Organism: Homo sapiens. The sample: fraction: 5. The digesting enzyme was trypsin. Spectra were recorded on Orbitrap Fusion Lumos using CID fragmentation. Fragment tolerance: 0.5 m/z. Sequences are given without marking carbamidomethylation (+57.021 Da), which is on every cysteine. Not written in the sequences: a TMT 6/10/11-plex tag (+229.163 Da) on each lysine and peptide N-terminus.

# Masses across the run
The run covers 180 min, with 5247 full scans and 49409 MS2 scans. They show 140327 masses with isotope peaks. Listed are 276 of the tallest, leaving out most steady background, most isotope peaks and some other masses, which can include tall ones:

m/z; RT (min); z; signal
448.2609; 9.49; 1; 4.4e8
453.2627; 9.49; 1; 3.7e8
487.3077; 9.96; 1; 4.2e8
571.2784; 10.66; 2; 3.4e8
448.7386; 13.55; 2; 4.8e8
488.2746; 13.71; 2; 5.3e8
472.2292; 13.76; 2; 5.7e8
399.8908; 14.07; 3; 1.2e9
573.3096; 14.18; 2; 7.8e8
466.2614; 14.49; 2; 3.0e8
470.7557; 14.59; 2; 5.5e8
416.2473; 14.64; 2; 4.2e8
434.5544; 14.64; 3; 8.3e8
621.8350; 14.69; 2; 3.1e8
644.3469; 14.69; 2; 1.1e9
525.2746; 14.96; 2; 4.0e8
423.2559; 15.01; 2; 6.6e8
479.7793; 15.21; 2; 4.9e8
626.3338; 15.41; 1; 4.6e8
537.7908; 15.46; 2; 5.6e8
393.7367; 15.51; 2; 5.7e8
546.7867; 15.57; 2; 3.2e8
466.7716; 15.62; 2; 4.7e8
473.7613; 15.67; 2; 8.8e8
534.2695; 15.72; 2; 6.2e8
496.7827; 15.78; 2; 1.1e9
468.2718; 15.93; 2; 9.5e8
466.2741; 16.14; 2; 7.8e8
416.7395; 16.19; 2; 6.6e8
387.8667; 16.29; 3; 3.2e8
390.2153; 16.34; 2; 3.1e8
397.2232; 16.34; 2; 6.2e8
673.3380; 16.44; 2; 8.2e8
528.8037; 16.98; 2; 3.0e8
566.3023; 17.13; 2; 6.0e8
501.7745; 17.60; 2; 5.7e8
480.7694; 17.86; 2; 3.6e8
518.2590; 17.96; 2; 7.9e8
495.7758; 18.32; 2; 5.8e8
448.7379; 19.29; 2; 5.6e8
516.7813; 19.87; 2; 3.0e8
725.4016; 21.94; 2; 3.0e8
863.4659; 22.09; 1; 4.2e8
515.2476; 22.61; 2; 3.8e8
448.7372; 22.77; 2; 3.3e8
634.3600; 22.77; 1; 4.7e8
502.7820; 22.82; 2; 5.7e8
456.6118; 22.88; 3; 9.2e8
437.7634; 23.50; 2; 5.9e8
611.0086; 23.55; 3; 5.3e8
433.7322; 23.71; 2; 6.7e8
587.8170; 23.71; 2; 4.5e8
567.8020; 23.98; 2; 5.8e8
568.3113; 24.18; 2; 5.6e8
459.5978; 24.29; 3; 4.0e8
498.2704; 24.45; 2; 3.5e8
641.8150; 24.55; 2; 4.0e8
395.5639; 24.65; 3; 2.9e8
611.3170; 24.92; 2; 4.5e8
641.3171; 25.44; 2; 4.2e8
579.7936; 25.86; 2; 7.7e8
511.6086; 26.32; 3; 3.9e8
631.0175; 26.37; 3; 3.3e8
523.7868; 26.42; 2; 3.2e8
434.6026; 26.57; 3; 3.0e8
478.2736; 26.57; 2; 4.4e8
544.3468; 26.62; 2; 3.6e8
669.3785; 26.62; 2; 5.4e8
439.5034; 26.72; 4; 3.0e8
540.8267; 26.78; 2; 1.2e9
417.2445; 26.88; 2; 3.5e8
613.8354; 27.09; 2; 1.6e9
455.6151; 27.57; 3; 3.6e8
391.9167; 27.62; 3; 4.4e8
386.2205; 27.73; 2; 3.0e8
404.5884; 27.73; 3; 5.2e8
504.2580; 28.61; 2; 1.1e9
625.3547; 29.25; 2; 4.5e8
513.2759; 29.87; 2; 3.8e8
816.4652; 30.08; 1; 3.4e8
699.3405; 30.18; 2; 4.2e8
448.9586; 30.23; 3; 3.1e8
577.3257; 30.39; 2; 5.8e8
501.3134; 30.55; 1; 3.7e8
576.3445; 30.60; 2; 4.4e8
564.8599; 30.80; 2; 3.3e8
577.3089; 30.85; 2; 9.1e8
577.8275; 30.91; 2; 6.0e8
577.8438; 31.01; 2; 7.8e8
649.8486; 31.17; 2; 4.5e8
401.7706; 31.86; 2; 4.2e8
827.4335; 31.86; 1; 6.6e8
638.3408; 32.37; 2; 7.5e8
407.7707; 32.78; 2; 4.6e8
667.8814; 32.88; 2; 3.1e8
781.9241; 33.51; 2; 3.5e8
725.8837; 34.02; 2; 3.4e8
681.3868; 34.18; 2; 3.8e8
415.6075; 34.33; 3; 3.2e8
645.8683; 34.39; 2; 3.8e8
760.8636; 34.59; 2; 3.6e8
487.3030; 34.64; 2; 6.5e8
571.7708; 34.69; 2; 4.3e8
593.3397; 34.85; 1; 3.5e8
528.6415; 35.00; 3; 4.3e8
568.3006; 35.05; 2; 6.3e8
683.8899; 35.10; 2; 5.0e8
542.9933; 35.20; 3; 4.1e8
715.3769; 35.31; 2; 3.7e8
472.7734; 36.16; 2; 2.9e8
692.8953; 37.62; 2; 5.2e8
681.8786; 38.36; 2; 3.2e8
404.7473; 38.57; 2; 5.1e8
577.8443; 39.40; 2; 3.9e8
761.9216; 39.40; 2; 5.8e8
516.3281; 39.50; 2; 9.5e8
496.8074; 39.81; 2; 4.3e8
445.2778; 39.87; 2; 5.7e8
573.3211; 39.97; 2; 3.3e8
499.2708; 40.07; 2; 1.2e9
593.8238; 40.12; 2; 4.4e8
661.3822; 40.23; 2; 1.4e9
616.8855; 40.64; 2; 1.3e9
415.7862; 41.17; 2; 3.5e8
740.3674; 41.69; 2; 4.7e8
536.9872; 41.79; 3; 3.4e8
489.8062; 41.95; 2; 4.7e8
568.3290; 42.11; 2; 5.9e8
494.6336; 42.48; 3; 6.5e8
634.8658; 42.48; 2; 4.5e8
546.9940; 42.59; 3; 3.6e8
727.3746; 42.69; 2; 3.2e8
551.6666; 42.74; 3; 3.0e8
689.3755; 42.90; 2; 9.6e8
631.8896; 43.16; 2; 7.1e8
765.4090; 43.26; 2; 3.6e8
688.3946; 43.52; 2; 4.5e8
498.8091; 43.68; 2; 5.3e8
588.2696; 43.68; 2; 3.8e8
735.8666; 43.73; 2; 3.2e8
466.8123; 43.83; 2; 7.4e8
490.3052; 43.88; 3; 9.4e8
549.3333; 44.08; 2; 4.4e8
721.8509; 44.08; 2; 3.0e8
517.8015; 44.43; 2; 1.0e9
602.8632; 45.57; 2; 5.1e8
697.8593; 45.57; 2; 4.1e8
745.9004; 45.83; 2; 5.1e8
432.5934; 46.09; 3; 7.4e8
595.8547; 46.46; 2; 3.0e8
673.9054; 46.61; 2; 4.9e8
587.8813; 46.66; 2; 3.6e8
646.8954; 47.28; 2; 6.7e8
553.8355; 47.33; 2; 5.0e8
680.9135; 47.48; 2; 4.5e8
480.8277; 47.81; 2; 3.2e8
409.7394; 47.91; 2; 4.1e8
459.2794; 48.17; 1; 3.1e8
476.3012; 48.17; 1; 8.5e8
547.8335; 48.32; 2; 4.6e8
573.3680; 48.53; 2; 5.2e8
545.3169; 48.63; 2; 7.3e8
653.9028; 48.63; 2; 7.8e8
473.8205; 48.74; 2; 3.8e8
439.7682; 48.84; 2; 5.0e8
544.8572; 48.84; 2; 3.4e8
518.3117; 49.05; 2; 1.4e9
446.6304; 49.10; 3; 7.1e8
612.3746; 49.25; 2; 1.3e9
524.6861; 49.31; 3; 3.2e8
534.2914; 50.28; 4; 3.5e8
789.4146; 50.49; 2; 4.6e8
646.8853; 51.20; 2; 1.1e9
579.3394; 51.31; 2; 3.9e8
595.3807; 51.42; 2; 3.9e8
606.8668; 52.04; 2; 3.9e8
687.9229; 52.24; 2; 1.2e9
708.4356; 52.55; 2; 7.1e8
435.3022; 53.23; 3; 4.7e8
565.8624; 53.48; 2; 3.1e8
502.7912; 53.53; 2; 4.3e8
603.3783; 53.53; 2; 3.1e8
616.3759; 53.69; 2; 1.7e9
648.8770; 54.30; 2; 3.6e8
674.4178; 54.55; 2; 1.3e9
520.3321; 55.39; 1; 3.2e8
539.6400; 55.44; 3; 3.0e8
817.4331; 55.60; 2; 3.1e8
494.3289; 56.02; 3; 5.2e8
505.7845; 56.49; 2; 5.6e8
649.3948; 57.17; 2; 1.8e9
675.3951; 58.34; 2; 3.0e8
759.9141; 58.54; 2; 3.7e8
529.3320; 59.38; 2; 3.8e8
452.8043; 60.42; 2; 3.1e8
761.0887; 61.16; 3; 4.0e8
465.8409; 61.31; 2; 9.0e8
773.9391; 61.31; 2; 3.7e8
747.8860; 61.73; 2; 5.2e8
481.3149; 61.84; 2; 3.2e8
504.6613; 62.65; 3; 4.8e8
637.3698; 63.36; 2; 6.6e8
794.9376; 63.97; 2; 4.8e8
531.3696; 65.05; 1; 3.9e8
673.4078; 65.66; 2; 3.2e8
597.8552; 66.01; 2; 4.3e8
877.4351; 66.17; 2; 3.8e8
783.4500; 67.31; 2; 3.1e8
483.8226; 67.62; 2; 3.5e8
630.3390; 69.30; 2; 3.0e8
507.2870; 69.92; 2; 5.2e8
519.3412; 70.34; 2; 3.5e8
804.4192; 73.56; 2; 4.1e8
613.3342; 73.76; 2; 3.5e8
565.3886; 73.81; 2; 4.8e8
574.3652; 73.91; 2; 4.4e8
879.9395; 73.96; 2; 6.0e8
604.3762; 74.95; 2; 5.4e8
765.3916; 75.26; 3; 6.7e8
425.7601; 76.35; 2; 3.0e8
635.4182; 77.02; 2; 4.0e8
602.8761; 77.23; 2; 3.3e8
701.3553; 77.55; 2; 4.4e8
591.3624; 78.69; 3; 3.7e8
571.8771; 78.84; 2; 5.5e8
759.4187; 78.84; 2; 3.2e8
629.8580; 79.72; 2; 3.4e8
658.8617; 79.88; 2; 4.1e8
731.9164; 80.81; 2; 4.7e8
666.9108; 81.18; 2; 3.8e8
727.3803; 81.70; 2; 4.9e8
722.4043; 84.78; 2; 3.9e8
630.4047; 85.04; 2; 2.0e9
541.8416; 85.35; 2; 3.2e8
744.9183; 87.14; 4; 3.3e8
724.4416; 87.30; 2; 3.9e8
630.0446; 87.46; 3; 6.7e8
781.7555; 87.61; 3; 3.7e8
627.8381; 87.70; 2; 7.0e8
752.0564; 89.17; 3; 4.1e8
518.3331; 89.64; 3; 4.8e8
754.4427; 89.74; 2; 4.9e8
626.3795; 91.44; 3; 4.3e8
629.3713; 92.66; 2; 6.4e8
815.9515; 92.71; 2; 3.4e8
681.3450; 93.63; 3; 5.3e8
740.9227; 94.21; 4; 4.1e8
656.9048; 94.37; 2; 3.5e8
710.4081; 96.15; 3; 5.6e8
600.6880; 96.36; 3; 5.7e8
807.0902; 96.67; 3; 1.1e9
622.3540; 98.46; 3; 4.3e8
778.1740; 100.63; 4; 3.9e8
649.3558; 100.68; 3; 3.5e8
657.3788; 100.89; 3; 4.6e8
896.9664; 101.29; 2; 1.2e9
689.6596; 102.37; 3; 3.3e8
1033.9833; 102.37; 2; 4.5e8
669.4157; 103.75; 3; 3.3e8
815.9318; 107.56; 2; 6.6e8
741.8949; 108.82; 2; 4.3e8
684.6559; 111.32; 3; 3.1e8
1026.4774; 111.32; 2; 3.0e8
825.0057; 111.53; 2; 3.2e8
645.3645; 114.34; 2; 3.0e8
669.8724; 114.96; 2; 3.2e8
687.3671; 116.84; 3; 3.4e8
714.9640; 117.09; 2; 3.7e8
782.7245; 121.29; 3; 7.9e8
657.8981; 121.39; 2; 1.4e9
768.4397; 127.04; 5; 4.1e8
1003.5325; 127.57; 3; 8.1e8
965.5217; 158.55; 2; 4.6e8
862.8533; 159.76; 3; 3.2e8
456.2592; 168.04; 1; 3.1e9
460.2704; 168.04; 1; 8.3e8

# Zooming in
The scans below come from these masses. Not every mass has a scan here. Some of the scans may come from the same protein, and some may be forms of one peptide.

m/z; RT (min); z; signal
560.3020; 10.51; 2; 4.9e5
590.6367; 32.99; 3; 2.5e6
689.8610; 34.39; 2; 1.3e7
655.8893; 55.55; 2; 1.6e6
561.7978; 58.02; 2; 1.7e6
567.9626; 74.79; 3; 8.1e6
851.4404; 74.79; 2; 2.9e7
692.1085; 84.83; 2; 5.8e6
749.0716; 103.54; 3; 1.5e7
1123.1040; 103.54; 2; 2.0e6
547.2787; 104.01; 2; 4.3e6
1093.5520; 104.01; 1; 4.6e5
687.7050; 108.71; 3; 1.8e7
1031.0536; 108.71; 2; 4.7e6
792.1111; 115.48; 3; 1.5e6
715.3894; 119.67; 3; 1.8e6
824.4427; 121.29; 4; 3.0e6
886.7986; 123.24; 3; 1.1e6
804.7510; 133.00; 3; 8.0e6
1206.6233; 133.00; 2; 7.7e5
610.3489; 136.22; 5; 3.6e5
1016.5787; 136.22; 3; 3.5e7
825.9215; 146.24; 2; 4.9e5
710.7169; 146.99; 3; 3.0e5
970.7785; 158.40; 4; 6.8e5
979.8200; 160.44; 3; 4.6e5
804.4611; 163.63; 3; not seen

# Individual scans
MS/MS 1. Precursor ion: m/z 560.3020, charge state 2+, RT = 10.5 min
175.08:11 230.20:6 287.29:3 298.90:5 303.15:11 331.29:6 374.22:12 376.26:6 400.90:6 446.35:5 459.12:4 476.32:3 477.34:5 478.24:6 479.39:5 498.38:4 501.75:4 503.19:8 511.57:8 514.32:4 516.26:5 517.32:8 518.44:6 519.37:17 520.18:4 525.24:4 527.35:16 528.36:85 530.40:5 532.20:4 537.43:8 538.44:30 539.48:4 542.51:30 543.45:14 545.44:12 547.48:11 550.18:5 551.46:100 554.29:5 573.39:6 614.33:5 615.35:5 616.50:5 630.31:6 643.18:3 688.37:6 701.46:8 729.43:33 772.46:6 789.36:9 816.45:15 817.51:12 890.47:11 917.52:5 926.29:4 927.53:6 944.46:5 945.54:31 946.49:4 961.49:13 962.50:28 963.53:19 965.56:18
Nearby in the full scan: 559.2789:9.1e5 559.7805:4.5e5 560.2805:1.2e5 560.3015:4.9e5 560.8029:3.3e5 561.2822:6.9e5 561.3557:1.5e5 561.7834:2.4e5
Rank 1: TQNGVSER [confident, 99%]
Explained peaks: 175.08 -> y1; 303.15 -> a1; 374.22 -> y3-NH3; 545.44 -> a3; 547.48 -> y5; 551.46 -> p-H2O++; 573.39 -> b3; 630.31 -> b4; 701.46 -> a5; 729.43 -> b5; 772.46 -> y7-NH3; 789.36 -> y7; 816.45 -> b6; 917.52 -> a7; 927.53 -> b7-H2O; 945.54 -> b7; 946.49 -> b7 M+1

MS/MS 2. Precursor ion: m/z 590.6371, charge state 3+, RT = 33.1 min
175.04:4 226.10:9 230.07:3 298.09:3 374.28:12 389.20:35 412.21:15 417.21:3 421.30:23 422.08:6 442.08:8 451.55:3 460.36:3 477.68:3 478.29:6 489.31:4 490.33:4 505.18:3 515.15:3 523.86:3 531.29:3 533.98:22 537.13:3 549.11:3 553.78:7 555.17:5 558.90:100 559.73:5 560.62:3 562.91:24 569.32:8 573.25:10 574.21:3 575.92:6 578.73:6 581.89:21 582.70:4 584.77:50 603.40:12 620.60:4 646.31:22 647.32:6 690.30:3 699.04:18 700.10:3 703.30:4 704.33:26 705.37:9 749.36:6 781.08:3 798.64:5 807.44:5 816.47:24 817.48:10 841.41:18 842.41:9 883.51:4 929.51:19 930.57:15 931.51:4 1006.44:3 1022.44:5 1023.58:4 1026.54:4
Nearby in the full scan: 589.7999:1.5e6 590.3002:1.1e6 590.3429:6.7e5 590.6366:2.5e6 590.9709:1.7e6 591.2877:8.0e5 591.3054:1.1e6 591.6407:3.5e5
Rank 1: ATEDGLIHTNDQAR [confident, 99%]
Explained peaks: 175.04 -> y1; 374.28 -> y3 or a2; 412.21 -> y7-H2O++; 421.30 -> y7++; 477.68 -> y8++; 489.31 -> y4; 531.29 -> b3; 533.98 -> b8++; 562.91 -> y10++; 603.40 -> y5; 646.31 -> b4; 647.32 -> b4 M+1; 699.04 -> b11++; 703.30 -> b5; 704.33 -> y6; 705.37 -> y6 M+1; 816.47 -> b6; 817.48 -> b6 M+1; 841.41 -> y7; 842.41 -> y7 M+1; 929.51 -> b7

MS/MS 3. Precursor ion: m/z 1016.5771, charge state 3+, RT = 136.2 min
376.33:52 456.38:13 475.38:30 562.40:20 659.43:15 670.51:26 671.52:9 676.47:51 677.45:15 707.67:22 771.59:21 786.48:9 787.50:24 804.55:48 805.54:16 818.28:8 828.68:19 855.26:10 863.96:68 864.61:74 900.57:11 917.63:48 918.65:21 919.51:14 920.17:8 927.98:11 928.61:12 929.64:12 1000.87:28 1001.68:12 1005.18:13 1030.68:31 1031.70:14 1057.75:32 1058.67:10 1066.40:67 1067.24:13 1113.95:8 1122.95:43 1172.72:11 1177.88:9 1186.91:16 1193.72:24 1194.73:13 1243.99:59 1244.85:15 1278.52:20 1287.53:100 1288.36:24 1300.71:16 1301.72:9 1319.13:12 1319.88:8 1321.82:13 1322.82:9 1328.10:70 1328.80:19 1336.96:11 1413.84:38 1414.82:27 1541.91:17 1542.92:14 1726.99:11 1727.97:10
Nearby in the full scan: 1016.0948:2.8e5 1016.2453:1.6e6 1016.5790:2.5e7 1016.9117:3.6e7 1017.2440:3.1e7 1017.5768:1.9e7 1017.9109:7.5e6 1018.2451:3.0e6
Rank 1: IITITGTQDQIQNAQYLLQNSVK [confident, 99%]
Explained peaks: 376.33 -> y1; 456.38 -> b2; 475.38 -> y2; 562.40 -> y3; 659.43 -> y4-NH3; 670.51 -> b4; 671.52 -> b4 M+1; 676.47 -> y4; 677.45 -> y4 M+1; 707.67 -> b11++; 771.59 -> b5 or b12++; 786.48 -> y5-H2O; 787.50 -> y5-NH3; 804.55 -> y5; 805.54 -> y5 M+1; 818.28 -> y12++; 828.68 -> b13++ or b6; 855.26 -> b14-H2O++; 863.96 -> b14++; 900.57 -> y6-NH3; 917.63 -> y6; 918.65 -> y6 M+1; 927.98 -> b15++; 929.64 -> b7; 1030.68 -> y7; 1031.70 -> y7 M+1; 1057.75 -> b8; 1058.67 -> b8 M+1; 1066.40 -> b17++; 1122.95 -> b18++; 1172.72 -> b9; 1177.88 -> b19-H2O++; 1186.91 -> b19++; 1193.72 -> y8; 1194.73 -> y8 M+1; 1243.99 -> b20++; 1287.53 -> b21++; 1300.71 -> b10; 1301.72 -> b10 M+1; 1321.82 -> y9; 1322.82 -> y9 M+1; 1328.10 -> b22-H2O++; 1336.96 -> b22++; 1413.84 -> b11; 1414.82 -> b11 M+1; 1541.91 -> b12; 1542.92 -> b12 M+1; 1726.99 -> b14; 1727.97 -> b14 M+1

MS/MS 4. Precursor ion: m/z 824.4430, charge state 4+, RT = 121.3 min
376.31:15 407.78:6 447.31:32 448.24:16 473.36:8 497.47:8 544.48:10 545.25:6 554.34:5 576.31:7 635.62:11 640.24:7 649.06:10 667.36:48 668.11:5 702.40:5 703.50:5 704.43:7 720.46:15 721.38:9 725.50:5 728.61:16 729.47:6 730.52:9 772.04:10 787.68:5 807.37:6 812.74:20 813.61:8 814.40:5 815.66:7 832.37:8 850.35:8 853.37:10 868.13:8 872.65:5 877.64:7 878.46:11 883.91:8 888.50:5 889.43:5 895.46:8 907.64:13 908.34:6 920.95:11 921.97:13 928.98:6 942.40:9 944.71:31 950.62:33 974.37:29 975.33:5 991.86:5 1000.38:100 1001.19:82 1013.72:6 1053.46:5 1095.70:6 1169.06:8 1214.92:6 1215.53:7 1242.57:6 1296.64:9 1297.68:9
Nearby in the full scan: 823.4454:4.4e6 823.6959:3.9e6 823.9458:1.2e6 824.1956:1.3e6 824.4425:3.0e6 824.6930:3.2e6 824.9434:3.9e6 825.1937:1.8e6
Rank 1: SPYTLDSLYWSVKPASSSFGSEAK [fairly confident, 90%]
Explained peaks: 376.31 -> y1; 447.31 -> y2; 576.31 -> y3; 635.62 -> b9++; 649.06 -> y11++; 702.40 -> y5-H2O; 720.46 -> y5; 728.61 -> b10++; 730.52 -> y16+++; 772.04 -> b11++; 868.13 -> y13-H2O++; 878.46 -> a6; 888.50 -> b6-H2O; 920.95 -> y14++; 1000.38 -> b13++; 1013.72 -> y15++; 1214.92 -> b18++; 1296.64 -> y11; 1297.68 -> y11 M+1

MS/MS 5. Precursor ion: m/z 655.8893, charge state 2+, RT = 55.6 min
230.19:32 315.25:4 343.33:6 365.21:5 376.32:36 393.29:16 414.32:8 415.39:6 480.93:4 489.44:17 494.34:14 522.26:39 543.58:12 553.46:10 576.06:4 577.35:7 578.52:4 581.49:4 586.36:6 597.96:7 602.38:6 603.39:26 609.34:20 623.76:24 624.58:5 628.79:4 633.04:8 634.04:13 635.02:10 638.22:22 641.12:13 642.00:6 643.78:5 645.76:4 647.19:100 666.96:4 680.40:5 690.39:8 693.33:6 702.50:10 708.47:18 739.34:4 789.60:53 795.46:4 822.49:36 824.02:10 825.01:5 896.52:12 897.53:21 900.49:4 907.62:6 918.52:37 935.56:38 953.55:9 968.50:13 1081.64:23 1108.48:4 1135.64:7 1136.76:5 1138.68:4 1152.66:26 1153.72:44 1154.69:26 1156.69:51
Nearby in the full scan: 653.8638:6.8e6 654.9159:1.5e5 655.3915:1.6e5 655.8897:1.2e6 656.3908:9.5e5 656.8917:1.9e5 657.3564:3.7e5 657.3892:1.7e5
Rank 1: YESVNIK [confident, 99%]
Explained peaks: 365.21 -> a1; 376.32 -> y1; 393.29 -> b1; 489.44 -> y2; 494.34 -> a2; 522.26 -> b2; 581.49 -> a3; 586.36 -> y3-NH3; 603.39 -> y3; 609.34 -> b3; 647.19 -> p-H2O++; 680.40 -> a4; 690.39 -> b4-H2O; 702.50 -> y4; 708.47 -> b4; 789.60 -> y5; 822.49 -> b5; 907.62 -> a6; 918.52 -> y6; 935.56 -> b6

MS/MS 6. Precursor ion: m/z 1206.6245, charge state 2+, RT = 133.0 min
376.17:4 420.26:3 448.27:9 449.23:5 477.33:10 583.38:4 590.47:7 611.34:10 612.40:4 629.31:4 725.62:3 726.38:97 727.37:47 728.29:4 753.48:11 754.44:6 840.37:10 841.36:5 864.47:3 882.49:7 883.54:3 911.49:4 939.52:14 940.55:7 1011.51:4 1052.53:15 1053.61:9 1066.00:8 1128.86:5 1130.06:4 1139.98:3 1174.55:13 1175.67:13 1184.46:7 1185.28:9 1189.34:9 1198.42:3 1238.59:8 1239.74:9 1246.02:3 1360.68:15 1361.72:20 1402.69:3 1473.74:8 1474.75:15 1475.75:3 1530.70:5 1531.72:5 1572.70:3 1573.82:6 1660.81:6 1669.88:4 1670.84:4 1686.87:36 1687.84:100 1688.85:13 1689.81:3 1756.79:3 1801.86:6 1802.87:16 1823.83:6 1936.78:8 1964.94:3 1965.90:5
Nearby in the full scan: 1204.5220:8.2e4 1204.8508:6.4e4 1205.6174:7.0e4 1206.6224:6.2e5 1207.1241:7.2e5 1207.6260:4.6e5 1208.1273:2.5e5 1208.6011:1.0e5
Rank 1: AFYN[Deamidated]NVLGEYEEYITK [fairly confident, 85%] or AFYNN[Deamidated]VLGEYEEYITK [doubtful, 10%]
Explained peaks (first sequence): 376.17 -> y1; 420.26 -> a2; 448.27 -> b2; 477.33 -> y2; 583.38 -> a3; 590.47 -> y3; 611.34 -> b3; 612.40 -> b3 M+1; 726.38 -> b4; 727.37 -> b4 M+1; 753.48 -> y4; 754.44 -> y4 M+1; 840.37 -> b5; 841.36 -> b5 M+1; 864.47 -> y5-H2O; 882.49 -> y5; 883.54 -> y5 M+1; 911.49 -> a6; 939.52 -> b6; 940.55 -> b6 M+1; 1011.51 -> y6; 1052.53 -> b7; 1053.61 -> b7 M+1; 1174.55 -> y7; 1238.59 -> b9; 1360.68 -> y9; 1473.74 -> y10; 1530.70 -> b11; 1531.72 -> b11 M+1; 1572.70 -> y11; 1669.88 -> y12-NH3; 1670.84 -> y12-NH3 M+1; 1686.87 -> y12; 1801.86 -> y13; 1964.94 -> y14

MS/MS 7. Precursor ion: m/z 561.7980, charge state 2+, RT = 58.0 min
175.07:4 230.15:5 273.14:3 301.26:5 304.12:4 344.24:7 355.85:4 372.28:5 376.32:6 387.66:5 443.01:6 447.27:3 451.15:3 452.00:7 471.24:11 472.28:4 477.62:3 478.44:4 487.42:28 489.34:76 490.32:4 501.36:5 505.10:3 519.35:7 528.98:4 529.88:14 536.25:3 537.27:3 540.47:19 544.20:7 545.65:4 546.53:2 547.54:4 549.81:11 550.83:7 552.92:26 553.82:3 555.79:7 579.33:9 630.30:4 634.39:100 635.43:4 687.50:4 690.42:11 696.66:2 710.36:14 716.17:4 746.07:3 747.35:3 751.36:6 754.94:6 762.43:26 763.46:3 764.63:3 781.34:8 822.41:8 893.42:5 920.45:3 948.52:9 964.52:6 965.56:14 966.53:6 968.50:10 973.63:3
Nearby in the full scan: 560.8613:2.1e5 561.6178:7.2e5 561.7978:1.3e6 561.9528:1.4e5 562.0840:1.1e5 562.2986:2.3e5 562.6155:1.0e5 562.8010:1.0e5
Rank 1: AAFDQWR [confident, 99%]
Explained peaks: 175.07 -> y1; 301.26 -> b1; 372.28 -> b2; 471.24 -> y3-H2O; 489.34 -> y3; 490.32 -> y3 M+1; 501.36 -> b3-H2O; 519.35 -> b3; 552.92 -> p-H2O++; 634.39 -> b4; 635.43 -> b4 M+1; 751.36 -> y5; 762.43 -> b5; 763.46 -> b5 M+1; 822.41 -> y6; 948.52 -> b6

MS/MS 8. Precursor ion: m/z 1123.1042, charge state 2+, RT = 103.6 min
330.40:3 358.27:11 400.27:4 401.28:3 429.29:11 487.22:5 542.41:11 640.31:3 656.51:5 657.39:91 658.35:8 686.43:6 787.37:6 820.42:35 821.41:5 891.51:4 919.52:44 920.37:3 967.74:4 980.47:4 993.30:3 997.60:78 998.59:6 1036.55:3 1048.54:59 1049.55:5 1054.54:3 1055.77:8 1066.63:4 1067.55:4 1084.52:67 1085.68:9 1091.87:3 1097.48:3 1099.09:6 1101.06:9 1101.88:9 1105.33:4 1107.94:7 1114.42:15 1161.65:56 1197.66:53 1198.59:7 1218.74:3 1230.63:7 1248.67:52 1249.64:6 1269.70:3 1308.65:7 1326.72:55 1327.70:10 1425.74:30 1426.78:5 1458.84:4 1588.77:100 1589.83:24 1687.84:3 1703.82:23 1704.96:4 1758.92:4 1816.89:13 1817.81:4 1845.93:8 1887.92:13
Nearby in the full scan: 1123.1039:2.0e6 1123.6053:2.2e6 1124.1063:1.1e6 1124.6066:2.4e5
Rank 1: QALDYVELSPLTQASPQR [confident, 99%]
Explained peaks: 358.27 -> b1; 400.27 -> y3; 429.29 -> b2; 487.22 -> y4; 542.41 -> b3; 640.31 -> b4-NH3; 657.39 -> b4; 658.35 -> b4 M+1; 686.43 -> y6; 787.37 -> y7; 820.42 -> b5; 821.41 -> b5 M+1; 891.51 -> a6; 919.52 -> b6; 920.37 -> b6 M+1; 980.47 -> y9-NH3; 997.60 -> y9; 998.59 -> y9 M+1; 1048.54 -> b7; 1049.55 -> b7 M+1; 1066.63 -> y10-H2O; 1084.52 -> y10; 1085.68 -> y10 M+1; 1114.42 -> p-H2O++; 1161.65 -> b8; 1197.66 -> y11; 1198.59 -> y11 M+1; 1230.63 -> b9-H2O; 1248.67 -> b9; 1249.64 -> b9 M+1; 1308.65 -> y12-H2O; 1326.72 -> y12; 1425.74 -> y13; 1426.78 -> y13 M+1; 1458.84 -> b11; 1588.77 -> y14; 1589.83 -> y14 M+1; 1687.84 -> b13; 1703.82 -> y15; 1704.96 -> y15 M+1; 1758.92 -> b14; 1816.89 -> y16; 1817.81 -> y16 M+1; 1845.93 -> b15; 1887.92 -> y17

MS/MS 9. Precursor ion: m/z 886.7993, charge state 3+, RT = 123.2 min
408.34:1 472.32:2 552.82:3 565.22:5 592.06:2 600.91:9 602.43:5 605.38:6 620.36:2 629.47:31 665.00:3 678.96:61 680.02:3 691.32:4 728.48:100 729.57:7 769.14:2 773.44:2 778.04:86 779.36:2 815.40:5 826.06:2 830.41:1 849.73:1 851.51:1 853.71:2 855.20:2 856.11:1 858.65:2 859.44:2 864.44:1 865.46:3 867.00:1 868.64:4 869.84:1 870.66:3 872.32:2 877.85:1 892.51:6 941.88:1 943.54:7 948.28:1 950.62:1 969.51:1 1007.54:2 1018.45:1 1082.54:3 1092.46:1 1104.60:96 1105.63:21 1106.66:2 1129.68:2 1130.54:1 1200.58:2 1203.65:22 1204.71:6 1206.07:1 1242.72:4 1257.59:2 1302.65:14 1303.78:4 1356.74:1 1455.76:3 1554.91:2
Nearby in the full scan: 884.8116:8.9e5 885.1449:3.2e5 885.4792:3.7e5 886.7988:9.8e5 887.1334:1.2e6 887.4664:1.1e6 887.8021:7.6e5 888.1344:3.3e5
Rank 1: M[Oxidation]VEPIQGEAGVVVPDPGYLMGVR [confident, 99%]
Explained peaks: 552.82 -> y10++; 600.91 -> b9++; 602.43 -> y11++; 605.38 -> b3; 629.47 -> b10++; 678.96 -> b11++; 728.48 -> b12++; 778.04 -> b13++; 815.40 -> b5; 892.51 -> y8; 943.54 -> b6; 1007.54 -> y9; 1104.60 -> y10; 1105.63 -> y10 M+1; 1129.68 -> b8; 1130.54 -> b8 M+1; 1203.65 -> y11; 1204.71 -> y11 M+1; 1242.72 -> b22++; 1302.65 -> y12; 1303.78 -> y12 M+1; 1356.74 -> b11; 1455.76 -> b12; 1554.91 -> b13

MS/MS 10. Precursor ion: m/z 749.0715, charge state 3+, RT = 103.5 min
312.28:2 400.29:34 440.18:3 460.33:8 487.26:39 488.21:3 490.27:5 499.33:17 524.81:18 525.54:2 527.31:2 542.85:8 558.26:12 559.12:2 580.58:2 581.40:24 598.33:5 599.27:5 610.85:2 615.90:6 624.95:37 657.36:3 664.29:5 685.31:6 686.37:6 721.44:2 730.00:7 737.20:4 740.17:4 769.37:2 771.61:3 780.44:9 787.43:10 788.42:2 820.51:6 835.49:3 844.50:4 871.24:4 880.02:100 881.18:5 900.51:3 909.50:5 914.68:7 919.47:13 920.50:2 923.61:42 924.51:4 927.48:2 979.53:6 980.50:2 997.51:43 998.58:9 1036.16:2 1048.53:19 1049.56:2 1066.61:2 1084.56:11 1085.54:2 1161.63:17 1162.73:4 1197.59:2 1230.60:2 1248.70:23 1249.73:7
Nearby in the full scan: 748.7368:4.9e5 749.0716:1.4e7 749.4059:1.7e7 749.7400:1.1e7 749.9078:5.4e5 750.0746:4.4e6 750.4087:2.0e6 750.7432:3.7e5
Same neutral mass as scan 8, in a different charge state and at about the same time. Shared peaks include scan 8's b8, b9, y3, y4, y7, y9, y10 and y11.
Rank 1: QALDYVELSPLTQASPQR [confident, 99%]
Explained peaks: 400.29 -> y3; 460.33 -> b6++; 487.26 -> y4; 488.21 -> y4 M+1; 490.27 -> y9-H2O++; 499.33 -> y9++; 524.81 -> b7++; 542.85 -> y10++; 558.26 -> y5; 559.12 -> y5 M+1; 581.40 -> b8++; 615.90 -> b9-H2O++; 624.95 -> b9++; 657.36 -> b4; 730.00 -> b11++; 780.44 -> b12++; 787.43 -> y7; 788.42 -> y7 M+1; 820.51 -> b5; 835.49 -> b13-H2O++; 880.02 -> b14++; 900.51 -> y8; 919.47 -> b6; 920.50 -> b6 M+1; 923.61 -> b15++; 979.53 -> y9-H2O; 980.50 -> y9-H2O M+1; 997.51 -> y9; 998.58 -> y9 M+1; 1048.53 -> b7; 1049.56 -> b7 M+1; 1084.56 -> y10; 1085.54 -> y10 M+1; 1161.63 -> b8; 1162.73 -> b8 M+1; 1197.59 -> y11; 1230.60 -> b9-H2O; 1248.70 -> b9; 1249.73 -> b9 M+1

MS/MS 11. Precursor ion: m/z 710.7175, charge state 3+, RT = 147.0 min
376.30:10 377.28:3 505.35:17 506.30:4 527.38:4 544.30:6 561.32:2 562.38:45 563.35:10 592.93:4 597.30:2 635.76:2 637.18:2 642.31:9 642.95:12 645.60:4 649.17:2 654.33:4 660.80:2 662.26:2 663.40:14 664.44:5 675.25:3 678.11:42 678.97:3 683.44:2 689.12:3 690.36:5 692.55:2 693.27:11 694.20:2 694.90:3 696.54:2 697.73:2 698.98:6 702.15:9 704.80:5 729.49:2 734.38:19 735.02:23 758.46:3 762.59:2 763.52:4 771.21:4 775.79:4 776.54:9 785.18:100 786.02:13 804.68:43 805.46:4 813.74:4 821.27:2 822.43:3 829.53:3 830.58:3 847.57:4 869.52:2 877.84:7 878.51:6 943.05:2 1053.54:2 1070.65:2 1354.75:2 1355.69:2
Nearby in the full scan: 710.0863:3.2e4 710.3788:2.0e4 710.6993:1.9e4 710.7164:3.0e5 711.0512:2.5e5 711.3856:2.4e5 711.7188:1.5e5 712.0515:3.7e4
Rank 1: FMYGPLDMVALTGEK [confident, 99%]
Explained peaks: 376.30 -> y1; 377.28 -> b1; 505.35 -> y2; 506.30 -> y2 M+1; 527.38 -> b7++; 544.30 -> y3-H2O; 562.38 -> y3; 563.35 -> y3 M+1; 592.93 -> b8++; 642.31 -> b9++; 663.40 -> y4; 664.44 -> y4 M+1; 678.11 -> b10++; 693.27 -> y11-H2O++ or y11-NH3++; 702.15 -> y11++; 734.38 -> b11++; 758.46 -> y5-H2O; 776.54 -> y5; 785.18 -> b12++; 804.68 -> b13-H2O++; 829.53 -> y6-H2O; 847.57 -> y6; 1053.54 -> b7; 1354.75 -> b10

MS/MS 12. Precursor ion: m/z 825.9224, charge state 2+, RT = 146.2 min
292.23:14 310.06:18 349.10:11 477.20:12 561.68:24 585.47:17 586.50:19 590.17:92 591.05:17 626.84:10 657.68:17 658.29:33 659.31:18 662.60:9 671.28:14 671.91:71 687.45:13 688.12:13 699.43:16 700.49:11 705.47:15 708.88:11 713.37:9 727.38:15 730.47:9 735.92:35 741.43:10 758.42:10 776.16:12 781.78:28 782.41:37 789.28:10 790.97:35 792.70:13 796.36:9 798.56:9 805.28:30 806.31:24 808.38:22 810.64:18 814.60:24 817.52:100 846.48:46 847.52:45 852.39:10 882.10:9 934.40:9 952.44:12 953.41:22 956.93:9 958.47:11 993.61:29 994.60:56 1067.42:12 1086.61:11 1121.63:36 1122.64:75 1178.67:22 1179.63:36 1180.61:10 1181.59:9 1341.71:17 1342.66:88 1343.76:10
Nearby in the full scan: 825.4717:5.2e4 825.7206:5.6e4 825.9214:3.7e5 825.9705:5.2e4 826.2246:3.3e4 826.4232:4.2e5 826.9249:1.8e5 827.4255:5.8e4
Rank 1: EILNFFQGYQY [confident, 99%]
Explained peaks: 292.23 -> y2-H2O; 310.06 -> y2; 585.47 -> b3; 658.29 -> y5; 659.31 -> y5 M+1; 699.43 -> b4; 805.28 -> y6; 846.48 -> b5; 952.44 -> y7; 993.61 -> b6; 1121.63 -> b7; 1178.67 -> b8; 1179.63 -> y9; 1180.61 -> y9 M+1; 1341.71 -> b9

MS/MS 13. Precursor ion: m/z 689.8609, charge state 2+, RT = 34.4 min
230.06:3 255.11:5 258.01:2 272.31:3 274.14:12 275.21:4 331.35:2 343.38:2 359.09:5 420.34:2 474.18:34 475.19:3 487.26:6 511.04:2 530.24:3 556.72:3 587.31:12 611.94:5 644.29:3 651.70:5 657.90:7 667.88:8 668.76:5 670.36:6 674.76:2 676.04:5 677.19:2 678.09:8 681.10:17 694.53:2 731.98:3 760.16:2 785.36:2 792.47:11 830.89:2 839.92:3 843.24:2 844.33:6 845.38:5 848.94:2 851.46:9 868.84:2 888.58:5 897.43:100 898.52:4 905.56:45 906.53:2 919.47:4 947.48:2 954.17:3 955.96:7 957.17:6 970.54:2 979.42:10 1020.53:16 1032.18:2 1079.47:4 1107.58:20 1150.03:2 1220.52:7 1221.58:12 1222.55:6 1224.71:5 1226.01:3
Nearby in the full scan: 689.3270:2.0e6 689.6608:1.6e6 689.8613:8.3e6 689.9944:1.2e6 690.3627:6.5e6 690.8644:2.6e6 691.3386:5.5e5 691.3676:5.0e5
Rank 1: EDITYQQPR [confident, 99%]
Explained peaks: 255.11 -> y2-NH3; 272.31 -> y2; 331.35 -> a1; 474.18 -> b2; 475.19 -> b2 M+1; 587.31 -> b3; 670.36 -> b4-H2O; 681.10 -> p-H2O++; 792.47 -> y6; 851.46 -> b5; 888.58 -> y7-NH3; 905.56 -> y7; 906.53 -> y7 M+1; 979.42 -> b6; 1020.53 -> y8; 1107.58 -> b7

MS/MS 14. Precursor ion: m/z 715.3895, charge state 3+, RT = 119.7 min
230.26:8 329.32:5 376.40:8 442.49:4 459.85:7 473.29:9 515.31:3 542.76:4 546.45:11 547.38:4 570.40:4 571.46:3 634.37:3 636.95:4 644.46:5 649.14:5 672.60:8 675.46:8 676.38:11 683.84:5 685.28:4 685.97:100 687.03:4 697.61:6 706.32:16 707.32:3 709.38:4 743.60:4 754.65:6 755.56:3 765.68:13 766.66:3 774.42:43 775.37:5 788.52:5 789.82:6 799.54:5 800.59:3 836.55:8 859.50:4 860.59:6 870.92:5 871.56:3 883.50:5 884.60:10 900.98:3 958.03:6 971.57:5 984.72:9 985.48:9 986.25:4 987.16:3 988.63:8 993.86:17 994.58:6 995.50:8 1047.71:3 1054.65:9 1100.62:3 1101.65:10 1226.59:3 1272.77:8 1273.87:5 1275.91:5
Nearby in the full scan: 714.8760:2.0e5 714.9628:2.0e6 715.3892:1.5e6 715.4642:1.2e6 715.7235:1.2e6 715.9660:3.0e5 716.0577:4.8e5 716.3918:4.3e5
Rank 1: NEWDPIIEWAEKR [confident, 99%]
Explained peaks: 473.29 -> b2; 644.46 -> y3-NH3; 685.97 -> y9++; 743.60 -> y10++; 774.42 -> b4; 775.37 -> b4 M+1; 836.55 -> y11++; 871.56 -> b5; 900.98 -> y12++; 984.72 -> b6; 1047.71 -> y6; 1226.59 -> b8

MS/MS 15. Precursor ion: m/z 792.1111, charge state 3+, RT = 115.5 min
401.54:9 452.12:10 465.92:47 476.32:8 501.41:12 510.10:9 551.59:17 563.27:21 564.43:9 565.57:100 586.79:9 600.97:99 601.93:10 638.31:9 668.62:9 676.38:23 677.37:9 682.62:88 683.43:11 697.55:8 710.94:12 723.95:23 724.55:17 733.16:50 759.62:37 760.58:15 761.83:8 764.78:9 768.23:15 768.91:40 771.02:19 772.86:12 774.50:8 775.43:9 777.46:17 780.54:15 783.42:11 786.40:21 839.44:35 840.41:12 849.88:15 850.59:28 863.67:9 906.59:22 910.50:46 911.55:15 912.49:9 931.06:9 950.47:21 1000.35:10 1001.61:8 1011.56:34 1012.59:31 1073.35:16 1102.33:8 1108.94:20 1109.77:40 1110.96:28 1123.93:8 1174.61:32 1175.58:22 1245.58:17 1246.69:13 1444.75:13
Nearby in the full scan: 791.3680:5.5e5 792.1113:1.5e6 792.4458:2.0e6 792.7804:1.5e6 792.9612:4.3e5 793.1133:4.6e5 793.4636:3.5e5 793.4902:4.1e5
Rank 1: TKLEAQAYTAYLSGMLR [confident, 99%]
Explained peaks: 401.54 -> b3++; 465.92 -> b4++; 476.32 -> y4; 501.41 -> b5++; 563.27 -> y5; 564.43 -> y5 M+1; 565.57 -> b6++; 600.97 -> b7++; 676.38 -> y6; 677.37 -> y6 M+1; 682.62 -> b8++; 723.95 -> b9-H2O++; 733.16 -> b9++; 759.62 -> b10-H2O++; 768.91 -> b10++; 786.40 -> p-H2O+++; 839.44 -> y7; 840.41 -> y7 M+1; 849.88 -> b11++; 906.59 -> b12++; 910.50 -> y8; 911.55 -> y8 M+1; 1001.61 -> b5; 1011.56 -> y9; 1174.61 -> y10; 1175.58 -> y10 M+1; 1245.58 -> y11; 1246.69 -> y11 M+1; 1444.75 -> y13

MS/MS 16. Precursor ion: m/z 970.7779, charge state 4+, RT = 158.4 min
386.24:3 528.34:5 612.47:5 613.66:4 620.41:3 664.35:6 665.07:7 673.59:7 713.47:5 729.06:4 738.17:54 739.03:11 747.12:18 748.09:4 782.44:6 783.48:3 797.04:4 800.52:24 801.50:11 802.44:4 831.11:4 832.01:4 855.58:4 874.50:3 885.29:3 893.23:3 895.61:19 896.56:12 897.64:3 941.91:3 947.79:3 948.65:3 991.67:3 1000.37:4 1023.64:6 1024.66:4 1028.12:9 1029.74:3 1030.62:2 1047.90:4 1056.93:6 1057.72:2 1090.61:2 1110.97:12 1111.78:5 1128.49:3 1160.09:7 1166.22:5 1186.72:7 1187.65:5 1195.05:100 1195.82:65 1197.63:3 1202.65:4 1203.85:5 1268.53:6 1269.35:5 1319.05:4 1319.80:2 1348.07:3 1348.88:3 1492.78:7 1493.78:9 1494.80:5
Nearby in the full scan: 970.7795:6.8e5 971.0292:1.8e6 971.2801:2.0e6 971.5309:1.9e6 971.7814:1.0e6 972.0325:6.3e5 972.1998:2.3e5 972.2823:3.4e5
Rank 1: LPCLSPPSYTFPAPAAVIPTEAAIYQPSVILNPR [fairly confident, 90%]
Explained peaks: 386.24 -> y3; 612.47 -> y5; 713.47 -> b4; 747.12 -> b11++; 800.52 -> b5; 801.50 -> b5 M+1; 895.61 -> y8; 896.56 -> y8 M+1; 1023.64 -> y9; 1024.66 -> y9 M+1; 1110.97 -> y21++; 1186.72 -> y10; 1187.65 -> y10 M+1; 1195.05 -> y23++; 1492.78 -> b11; 1493.78 -> b26++

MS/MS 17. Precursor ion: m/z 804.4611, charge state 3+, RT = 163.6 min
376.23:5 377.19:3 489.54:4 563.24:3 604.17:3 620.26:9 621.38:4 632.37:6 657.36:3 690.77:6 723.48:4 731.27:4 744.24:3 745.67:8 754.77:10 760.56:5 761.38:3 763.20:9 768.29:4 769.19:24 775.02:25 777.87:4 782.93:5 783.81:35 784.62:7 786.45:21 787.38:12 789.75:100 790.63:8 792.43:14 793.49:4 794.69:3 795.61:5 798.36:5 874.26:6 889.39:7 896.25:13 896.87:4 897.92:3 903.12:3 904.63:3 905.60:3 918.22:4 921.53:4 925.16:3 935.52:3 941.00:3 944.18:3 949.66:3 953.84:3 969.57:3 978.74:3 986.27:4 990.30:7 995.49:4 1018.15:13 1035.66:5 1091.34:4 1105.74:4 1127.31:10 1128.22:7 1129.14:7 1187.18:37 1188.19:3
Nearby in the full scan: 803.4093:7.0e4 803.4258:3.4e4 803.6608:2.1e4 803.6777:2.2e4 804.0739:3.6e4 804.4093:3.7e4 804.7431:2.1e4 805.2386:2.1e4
Rank 1: unknown

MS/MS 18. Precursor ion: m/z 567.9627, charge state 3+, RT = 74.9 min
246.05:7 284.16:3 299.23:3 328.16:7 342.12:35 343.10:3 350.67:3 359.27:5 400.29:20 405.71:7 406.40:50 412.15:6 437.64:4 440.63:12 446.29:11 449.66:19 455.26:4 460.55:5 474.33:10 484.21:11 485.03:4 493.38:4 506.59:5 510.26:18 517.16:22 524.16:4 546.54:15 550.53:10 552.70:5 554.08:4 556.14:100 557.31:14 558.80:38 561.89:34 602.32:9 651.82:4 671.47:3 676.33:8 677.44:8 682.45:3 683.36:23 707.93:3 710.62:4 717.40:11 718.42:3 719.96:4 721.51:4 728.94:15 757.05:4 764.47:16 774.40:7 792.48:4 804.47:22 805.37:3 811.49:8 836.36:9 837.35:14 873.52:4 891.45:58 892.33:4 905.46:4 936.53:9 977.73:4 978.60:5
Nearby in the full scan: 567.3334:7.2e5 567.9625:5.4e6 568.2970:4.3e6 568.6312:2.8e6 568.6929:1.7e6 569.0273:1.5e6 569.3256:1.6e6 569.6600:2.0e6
Rank 1: GLPWQSSDQDIAR [confident, 99%]
Explained peaks: 400.29 -> b2; 406.40 -> b5++; 446.29 -> y8++; 449.66 -> b6++; 474.33 -> y4; 484.21 -> b7-H2O++; 493.38 -> b7++; 510.26 -> y9++; 561.89 -> p-H2O+++; 602.32 -> y5; 651.82 -> y11++; 683.36 -> b4; 717.40 -> y6; 718.42 -> y6 M+1; 728.94 -> b11++; 764.47 -> b12++; 804.47 -> y7; 805.37 -> y7 M+1; 811.49 -> b5; 891.45 -> y8; 892.33 -> y8 M+1

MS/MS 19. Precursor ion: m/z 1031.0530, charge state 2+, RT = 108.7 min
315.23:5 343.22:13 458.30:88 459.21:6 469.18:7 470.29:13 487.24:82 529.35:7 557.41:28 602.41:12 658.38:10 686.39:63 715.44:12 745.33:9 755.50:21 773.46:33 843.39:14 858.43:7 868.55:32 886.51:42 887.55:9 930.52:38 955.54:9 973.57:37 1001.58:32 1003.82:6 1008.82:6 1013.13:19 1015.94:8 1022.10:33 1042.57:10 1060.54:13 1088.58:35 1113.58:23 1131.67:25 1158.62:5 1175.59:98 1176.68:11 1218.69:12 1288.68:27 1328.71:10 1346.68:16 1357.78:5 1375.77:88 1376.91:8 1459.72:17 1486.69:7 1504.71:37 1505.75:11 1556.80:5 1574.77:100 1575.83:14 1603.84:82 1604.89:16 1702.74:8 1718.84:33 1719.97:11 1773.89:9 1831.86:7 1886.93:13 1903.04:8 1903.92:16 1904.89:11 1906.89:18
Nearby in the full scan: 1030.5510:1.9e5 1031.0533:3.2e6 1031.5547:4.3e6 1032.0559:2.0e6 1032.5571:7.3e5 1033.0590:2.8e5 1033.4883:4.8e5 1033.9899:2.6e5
Rank 1: IDVESLSSASQLDQALR [confident, 99%]
Explained peaks: 315.23 -> a1; 343.22 -> b1; 458.30 -> b2; 459.21 -> b2 M+1; 469.18 -> y4-H2O; 470.29 -> y4-NH3; 487.24 -> y4; 529.35 -> a3; 557.41 -> b3; 602.41 -> y5; 658.38 -> a4; 686.39 -> b4; 715.44 -> y6; 755.50 -> b5-H2O; 773.46 -> b5; 843.39 -> y7; 858.43 -> a6; 868.55 -> b6-H2O; 886.51 -> b6; 887.55 -> b6 M+1; 930.52 -> y8; 955.54 -> b7-H2O; 973.57 -> b7; 1001.58 -> y9; 1022.10 -> p-H2O++; 1042.57 -> b8-H2O; 1060.54 -> b8; 1088.58 -> y10; 1113.58 -> b9-H2O; 1131.67 -> b9; 1158.62 -> y11-NH3; 1175.59 -> y11; 1176.68 -> y11 M+1; 1218.69 -> b10; 1288.68 -> y12; 1328.71 -> b11-H2O; 1346.68 -> b11; 1357.78 -> y13-H2O; 1375.77 -> y13; 1376.91 -> y13 M+1; 1459.72 -> b12; 1486.69 -> y14-H2O; 1504.71 -> y14; 1505.75 -> y14 M+1; 1556.80 -> b13-H2O; 1574.77 -> b13; 1575.83 -> b13 M+1; 1603.84 -> y15; 1604.89 -> y15 M+1; 1702.74 -> b14; 1718.84 -> y16; 1719.97 -> y16 M+1; 1773.89 -> b15; 1886.93 -> b16

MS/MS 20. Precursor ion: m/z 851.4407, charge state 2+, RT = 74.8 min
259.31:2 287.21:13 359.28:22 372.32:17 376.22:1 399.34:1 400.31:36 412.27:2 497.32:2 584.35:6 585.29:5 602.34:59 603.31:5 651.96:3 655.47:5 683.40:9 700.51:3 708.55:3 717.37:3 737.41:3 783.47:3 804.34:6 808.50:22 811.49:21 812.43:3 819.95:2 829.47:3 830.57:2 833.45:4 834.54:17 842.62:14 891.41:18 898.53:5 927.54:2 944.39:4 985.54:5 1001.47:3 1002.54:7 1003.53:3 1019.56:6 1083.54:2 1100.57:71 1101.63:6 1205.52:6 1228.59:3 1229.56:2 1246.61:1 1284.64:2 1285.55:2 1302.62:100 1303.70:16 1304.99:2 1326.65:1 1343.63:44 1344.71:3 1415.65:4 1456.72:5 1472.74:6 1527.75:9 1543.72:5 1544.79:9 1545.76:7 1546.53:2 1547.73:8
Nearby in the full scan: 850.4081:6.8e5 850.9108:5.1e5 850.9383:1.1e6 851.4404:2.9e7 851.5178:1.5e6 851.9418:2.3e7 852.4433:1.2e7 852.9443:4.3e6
Same neutral mass as scan 18, in a different charge state and at about the same time. The peaks in common include that scan's b2, b4, b5, y5, y6, y7, y8 and y11++.
Rank 1: GLPWQSSDQDIAR [confident, 99%]
Explained peaks: 259.31 -> a1; 287.21 -> b1; 359.28 -> y3; 372.32 -> a2; 400.31 -> b2; 497.32 -> b3; 584.35 -> y5-H2O; 602.34 -> y5; 651.96 -> y11++; 655.47 -> a4; 683.40 -> b4; 708.55 -> y12++; 717.37 -> y6; 783.47 -> a5; 804.34 -> y7; 811.49 -> b5; 812.43 -> b5 M+1; 842.62 -> p-H2O++; 891.41 -> y8; 898.53 -> b6; 985.54 -> b7; 1001.47 -> y9-H2O; 1002.54 -> y9-NH3; 1003.53 -> y9-NH3 M+1; 1019.56 -> y9; 1083.54 -> b8-NH3; 1100.57 -> b8; 1101.63 -> b8 M+1; 1205.52 -> y10; 1228.59 -> b9; 1229.56 -> b9 M+1; 1284.64 -> y11-H2O; 1302.62 -> y11; 1303.70 -> y11 M+1; 1326.65 -> b10-NH3; 1343.63 -> b10; 1344.71 -> b10 M+1; 1415.65 -> y12; 1456.72 -> b11; 1527.75 -> b12

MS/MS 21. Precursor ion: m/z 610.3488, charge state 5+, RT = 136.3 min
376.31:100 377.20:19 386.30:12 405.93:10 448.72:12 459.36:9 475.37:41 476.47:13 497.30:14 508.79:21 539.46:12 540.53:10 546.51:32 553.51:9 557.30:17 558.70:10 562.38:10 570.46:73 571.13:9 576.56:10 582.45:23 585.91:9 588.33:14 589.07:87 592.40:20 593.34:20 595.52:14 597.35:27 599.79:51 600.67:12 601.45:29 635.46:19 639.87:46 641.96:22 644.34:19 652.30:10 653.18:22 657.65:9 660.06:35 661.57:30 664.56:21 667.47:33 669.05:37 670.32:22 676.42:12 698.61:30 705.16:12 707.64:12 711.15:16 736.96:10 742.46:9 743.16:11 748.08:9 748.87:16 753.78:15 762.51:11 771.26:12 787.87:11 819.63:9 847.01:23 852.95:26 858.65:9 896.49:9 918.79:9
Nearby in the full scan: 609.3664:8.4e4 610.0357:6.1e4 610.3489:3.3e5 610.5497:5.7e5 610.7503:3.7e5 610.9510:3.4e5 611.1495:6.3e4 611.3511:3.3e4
Same neutral mass as scan 3, at another charge and at about the same time. Shared peaks include scan 3's b11++, y1, y2, y3 and y4.
Rank 1: IITITGTQDQIQNAQYLLQNSVK [confident, 99%]
Explained peaks: 376.31 -> y1; 377.20 -> y1 M+1; 475.37 -> y2; 476.47 -> y2 M+1; 557.30 -> b3; 562.38 -> y3; 661.57 -> y9++; 676.42 -> y4; 698.61 -> b11-H2O++; 707.64 -> b11++

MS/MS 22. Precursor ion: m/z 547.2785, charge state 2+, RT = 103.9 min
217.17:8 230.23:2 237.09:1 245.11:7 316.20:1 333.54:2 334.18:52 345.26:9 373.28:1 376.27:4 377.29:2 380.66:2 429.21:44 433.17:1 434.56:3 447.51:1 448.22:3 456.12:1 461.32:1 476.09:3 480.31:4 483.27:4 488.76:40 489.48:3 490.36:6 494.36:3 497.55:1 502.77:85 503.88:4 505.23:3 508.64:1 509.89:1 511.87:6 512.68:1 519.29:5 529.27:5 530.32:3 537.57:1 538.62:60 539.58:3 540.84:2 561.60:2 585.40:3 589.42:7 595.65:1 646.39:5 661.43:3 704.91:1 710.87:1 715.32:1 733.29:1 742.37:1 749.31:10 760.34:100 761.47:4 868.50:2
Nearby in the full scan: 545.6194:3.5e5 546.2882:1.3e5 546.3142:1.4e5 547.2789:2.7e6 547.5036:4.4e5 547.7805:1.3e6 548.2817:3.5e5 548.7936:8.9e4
Rank 1: DPFGNPFA [confident, 99%]
Explained peaks: 334.18 -> y3; 345.26 -> b1; 448.22 -> y4; 505.23 -> y5; 538.62 -> p-H2O++; 589.42 -> b3; 646.39 -> b4; 749.31 -> y7; 760.34 -> b5; 761.47 -> b5 M+1

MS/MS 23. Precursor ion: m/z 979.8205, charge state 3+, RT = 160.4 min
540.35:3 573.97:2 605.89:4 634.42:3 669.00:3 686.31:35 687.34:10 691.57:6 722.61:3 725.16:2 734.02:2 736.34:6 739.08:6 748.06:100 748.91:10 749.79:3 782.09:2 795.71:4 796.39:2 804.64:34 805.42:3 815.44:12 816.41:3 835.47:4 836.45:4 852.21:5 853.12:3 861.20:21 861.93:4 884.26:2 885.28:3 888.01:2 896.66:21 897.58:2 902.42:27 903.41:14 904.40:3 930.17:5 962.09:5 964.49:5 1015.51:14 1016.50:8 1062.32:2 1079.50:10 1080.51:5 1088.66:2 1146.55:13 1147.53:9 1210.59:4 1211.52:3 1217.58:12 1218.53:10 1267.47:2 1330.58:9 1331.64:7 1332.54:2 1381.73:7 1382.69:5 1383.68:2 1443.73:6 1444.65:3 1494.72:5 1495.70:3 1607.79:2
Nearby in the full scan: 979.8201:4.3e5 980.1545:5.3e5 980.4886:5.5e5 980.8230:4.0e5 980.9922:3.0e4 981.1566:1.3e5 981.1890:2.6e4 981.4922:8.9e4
Rank 1: YGASQVEDMGNIILAMISEPYNHR [confident, 99%]
Explained peaks: 573.97 -> y9++; 686.31 -> y5; 687.34 -> y5 M+1; 722.61 -> y12++; 736.34 -> b5; 748.06 -> b12++; 804.64 -> b13++; 815.44 -> y6; 816.41 -> y6 M+1; 835.47 -> b6; 861.20 -> b14++; 896.66 -> b15++; 902.42 -> y7; 903.41 -> y7 M+1; 930.17 -> y16++; 962.09 -> b16++; 964.49 -> b7; 1015.51 -> y8; 1016.50 -> y8 M+1; 1079.50 -> b8; 1080.51 -> b8 M+1; 1146.55 -> y9; 1147.53 -> y9 M+1; 1210.59 -> b9; 1211.52 -> b9 M+1; 1217.58 -> y10; 1218.53 -> y10 M+1; 1267.47 -> b10; 1330.58 -> y11; 1331.64 -> y11 M+1; 1381.73 -> b11; 1382.69 -> b11 M+1; 1443.73 -> y12; 1444.65 -> y12 M+1; 1494.72 -> b12; 1495.70 -> b12 M+1; 1607.79 -> b13

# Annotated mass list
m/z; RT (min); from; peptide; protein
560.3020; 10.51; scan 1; TQNGVSER; DAB2
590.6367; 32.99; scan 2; ATEDGLIHTNDQAR; ESRP1
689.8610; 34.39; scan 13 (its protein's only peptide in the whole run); EDITYQQPR; ALKBH3 (rests on one peptide)
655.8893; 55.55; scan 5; YESVNIK; PITPNM3
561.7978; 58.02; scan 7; AAFDQWR; DPYSL2
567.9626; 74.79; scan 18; GLPWQSSDQDIAR; ESRP1
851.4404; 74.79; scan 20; GLPWQSSDQDIAR; ESRP1
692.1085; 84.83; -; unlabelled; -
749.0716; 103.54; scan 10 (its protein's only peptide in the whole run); QALDYVELSPLTQASPQR; TRIOBP (rests on one peptide)
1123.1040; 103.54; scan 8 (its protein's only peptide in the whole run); QALDYVELSPLTQASPQR; TRIOBP (rests on one peptide)
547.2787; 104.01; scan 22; DPFGNPFA; DAB2
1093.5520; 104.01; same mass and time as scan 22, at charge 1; DPFGNPFA; DAB2
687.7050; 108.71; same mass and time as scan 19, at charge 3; IDVESLSSASQLDQALR; ESRP1
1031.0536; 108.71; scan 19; IDVESLSSASQLDQALR; ESRP1
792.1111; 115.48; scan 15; TKLEAQAYTAYLSGMLR; SRP68
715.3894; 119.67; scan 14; NEWDPIIEWAEKR; ATPAF2
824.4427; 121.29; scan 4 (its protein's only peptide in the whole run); SPYTLDSLYWSVKPASSSFGSEAK; LAS1L (rests on one peptide)
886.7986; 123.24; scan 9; M[Oxidation]VEPIQGEAGVVVPDPGYLMGVR; OAT
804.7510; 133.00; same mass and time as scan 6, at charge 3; AFYN[Deamidated]NVLGEYEEYITK (site uncertain); OAT
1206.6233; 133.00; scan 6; AFYN[Deamidated]NVLGEYEEYITK (site uncertain); OAT
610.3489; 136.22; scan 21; IITITGTQDQIQNAQYLLQNSVK; HNRNPK
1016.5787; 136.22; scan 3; IITITGTQDQIQNAQYLLQNSVK; HNRNPK
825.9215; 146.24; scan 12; EILNFFQGYQY; ESRP1
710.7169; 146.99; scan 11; FMYGPLDMVALTGEK; PITPNM3
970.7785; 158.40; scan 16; LPCLSPPSYTFPAPAAVIPTEAAIYQPSVILNPR; ESRP1
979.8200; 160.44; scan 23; YGASQVEDMGNIILAMISEPYNHR; ESRP1
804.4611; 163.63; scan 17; unlabelled; -

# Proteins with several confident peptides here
- Scans 1 and 22: 2 peptides of Disabled homolog 2 (DAB2, P98082). These scans cover residues 377-384 and 763-770 of its 770 residues.
- Scans 2, 12, 16, 18, 19, 20 and 23: 6 peptides of Epithelial splicing regulatory protein 1 (ESRP1, Q6NXG1). These scans cover residues 70-86, 176-199, 231-243, 549-582 and 648-672 of its 681 residues.
- Scans 5 and 11: 2 peptides of Membrane-associated phosphatidylinositol transfer protein 3 (PITPNM3, Q9BZ71). These scans cover residues 595-601 and 655-669 of its 974 residues.
- Scans 6 and 9: 2 peptides of Ornithine aminotransferase, mitochondrial (OAT, P04181). These scans cover residues 114-129 and 228-250 of its 439 residues.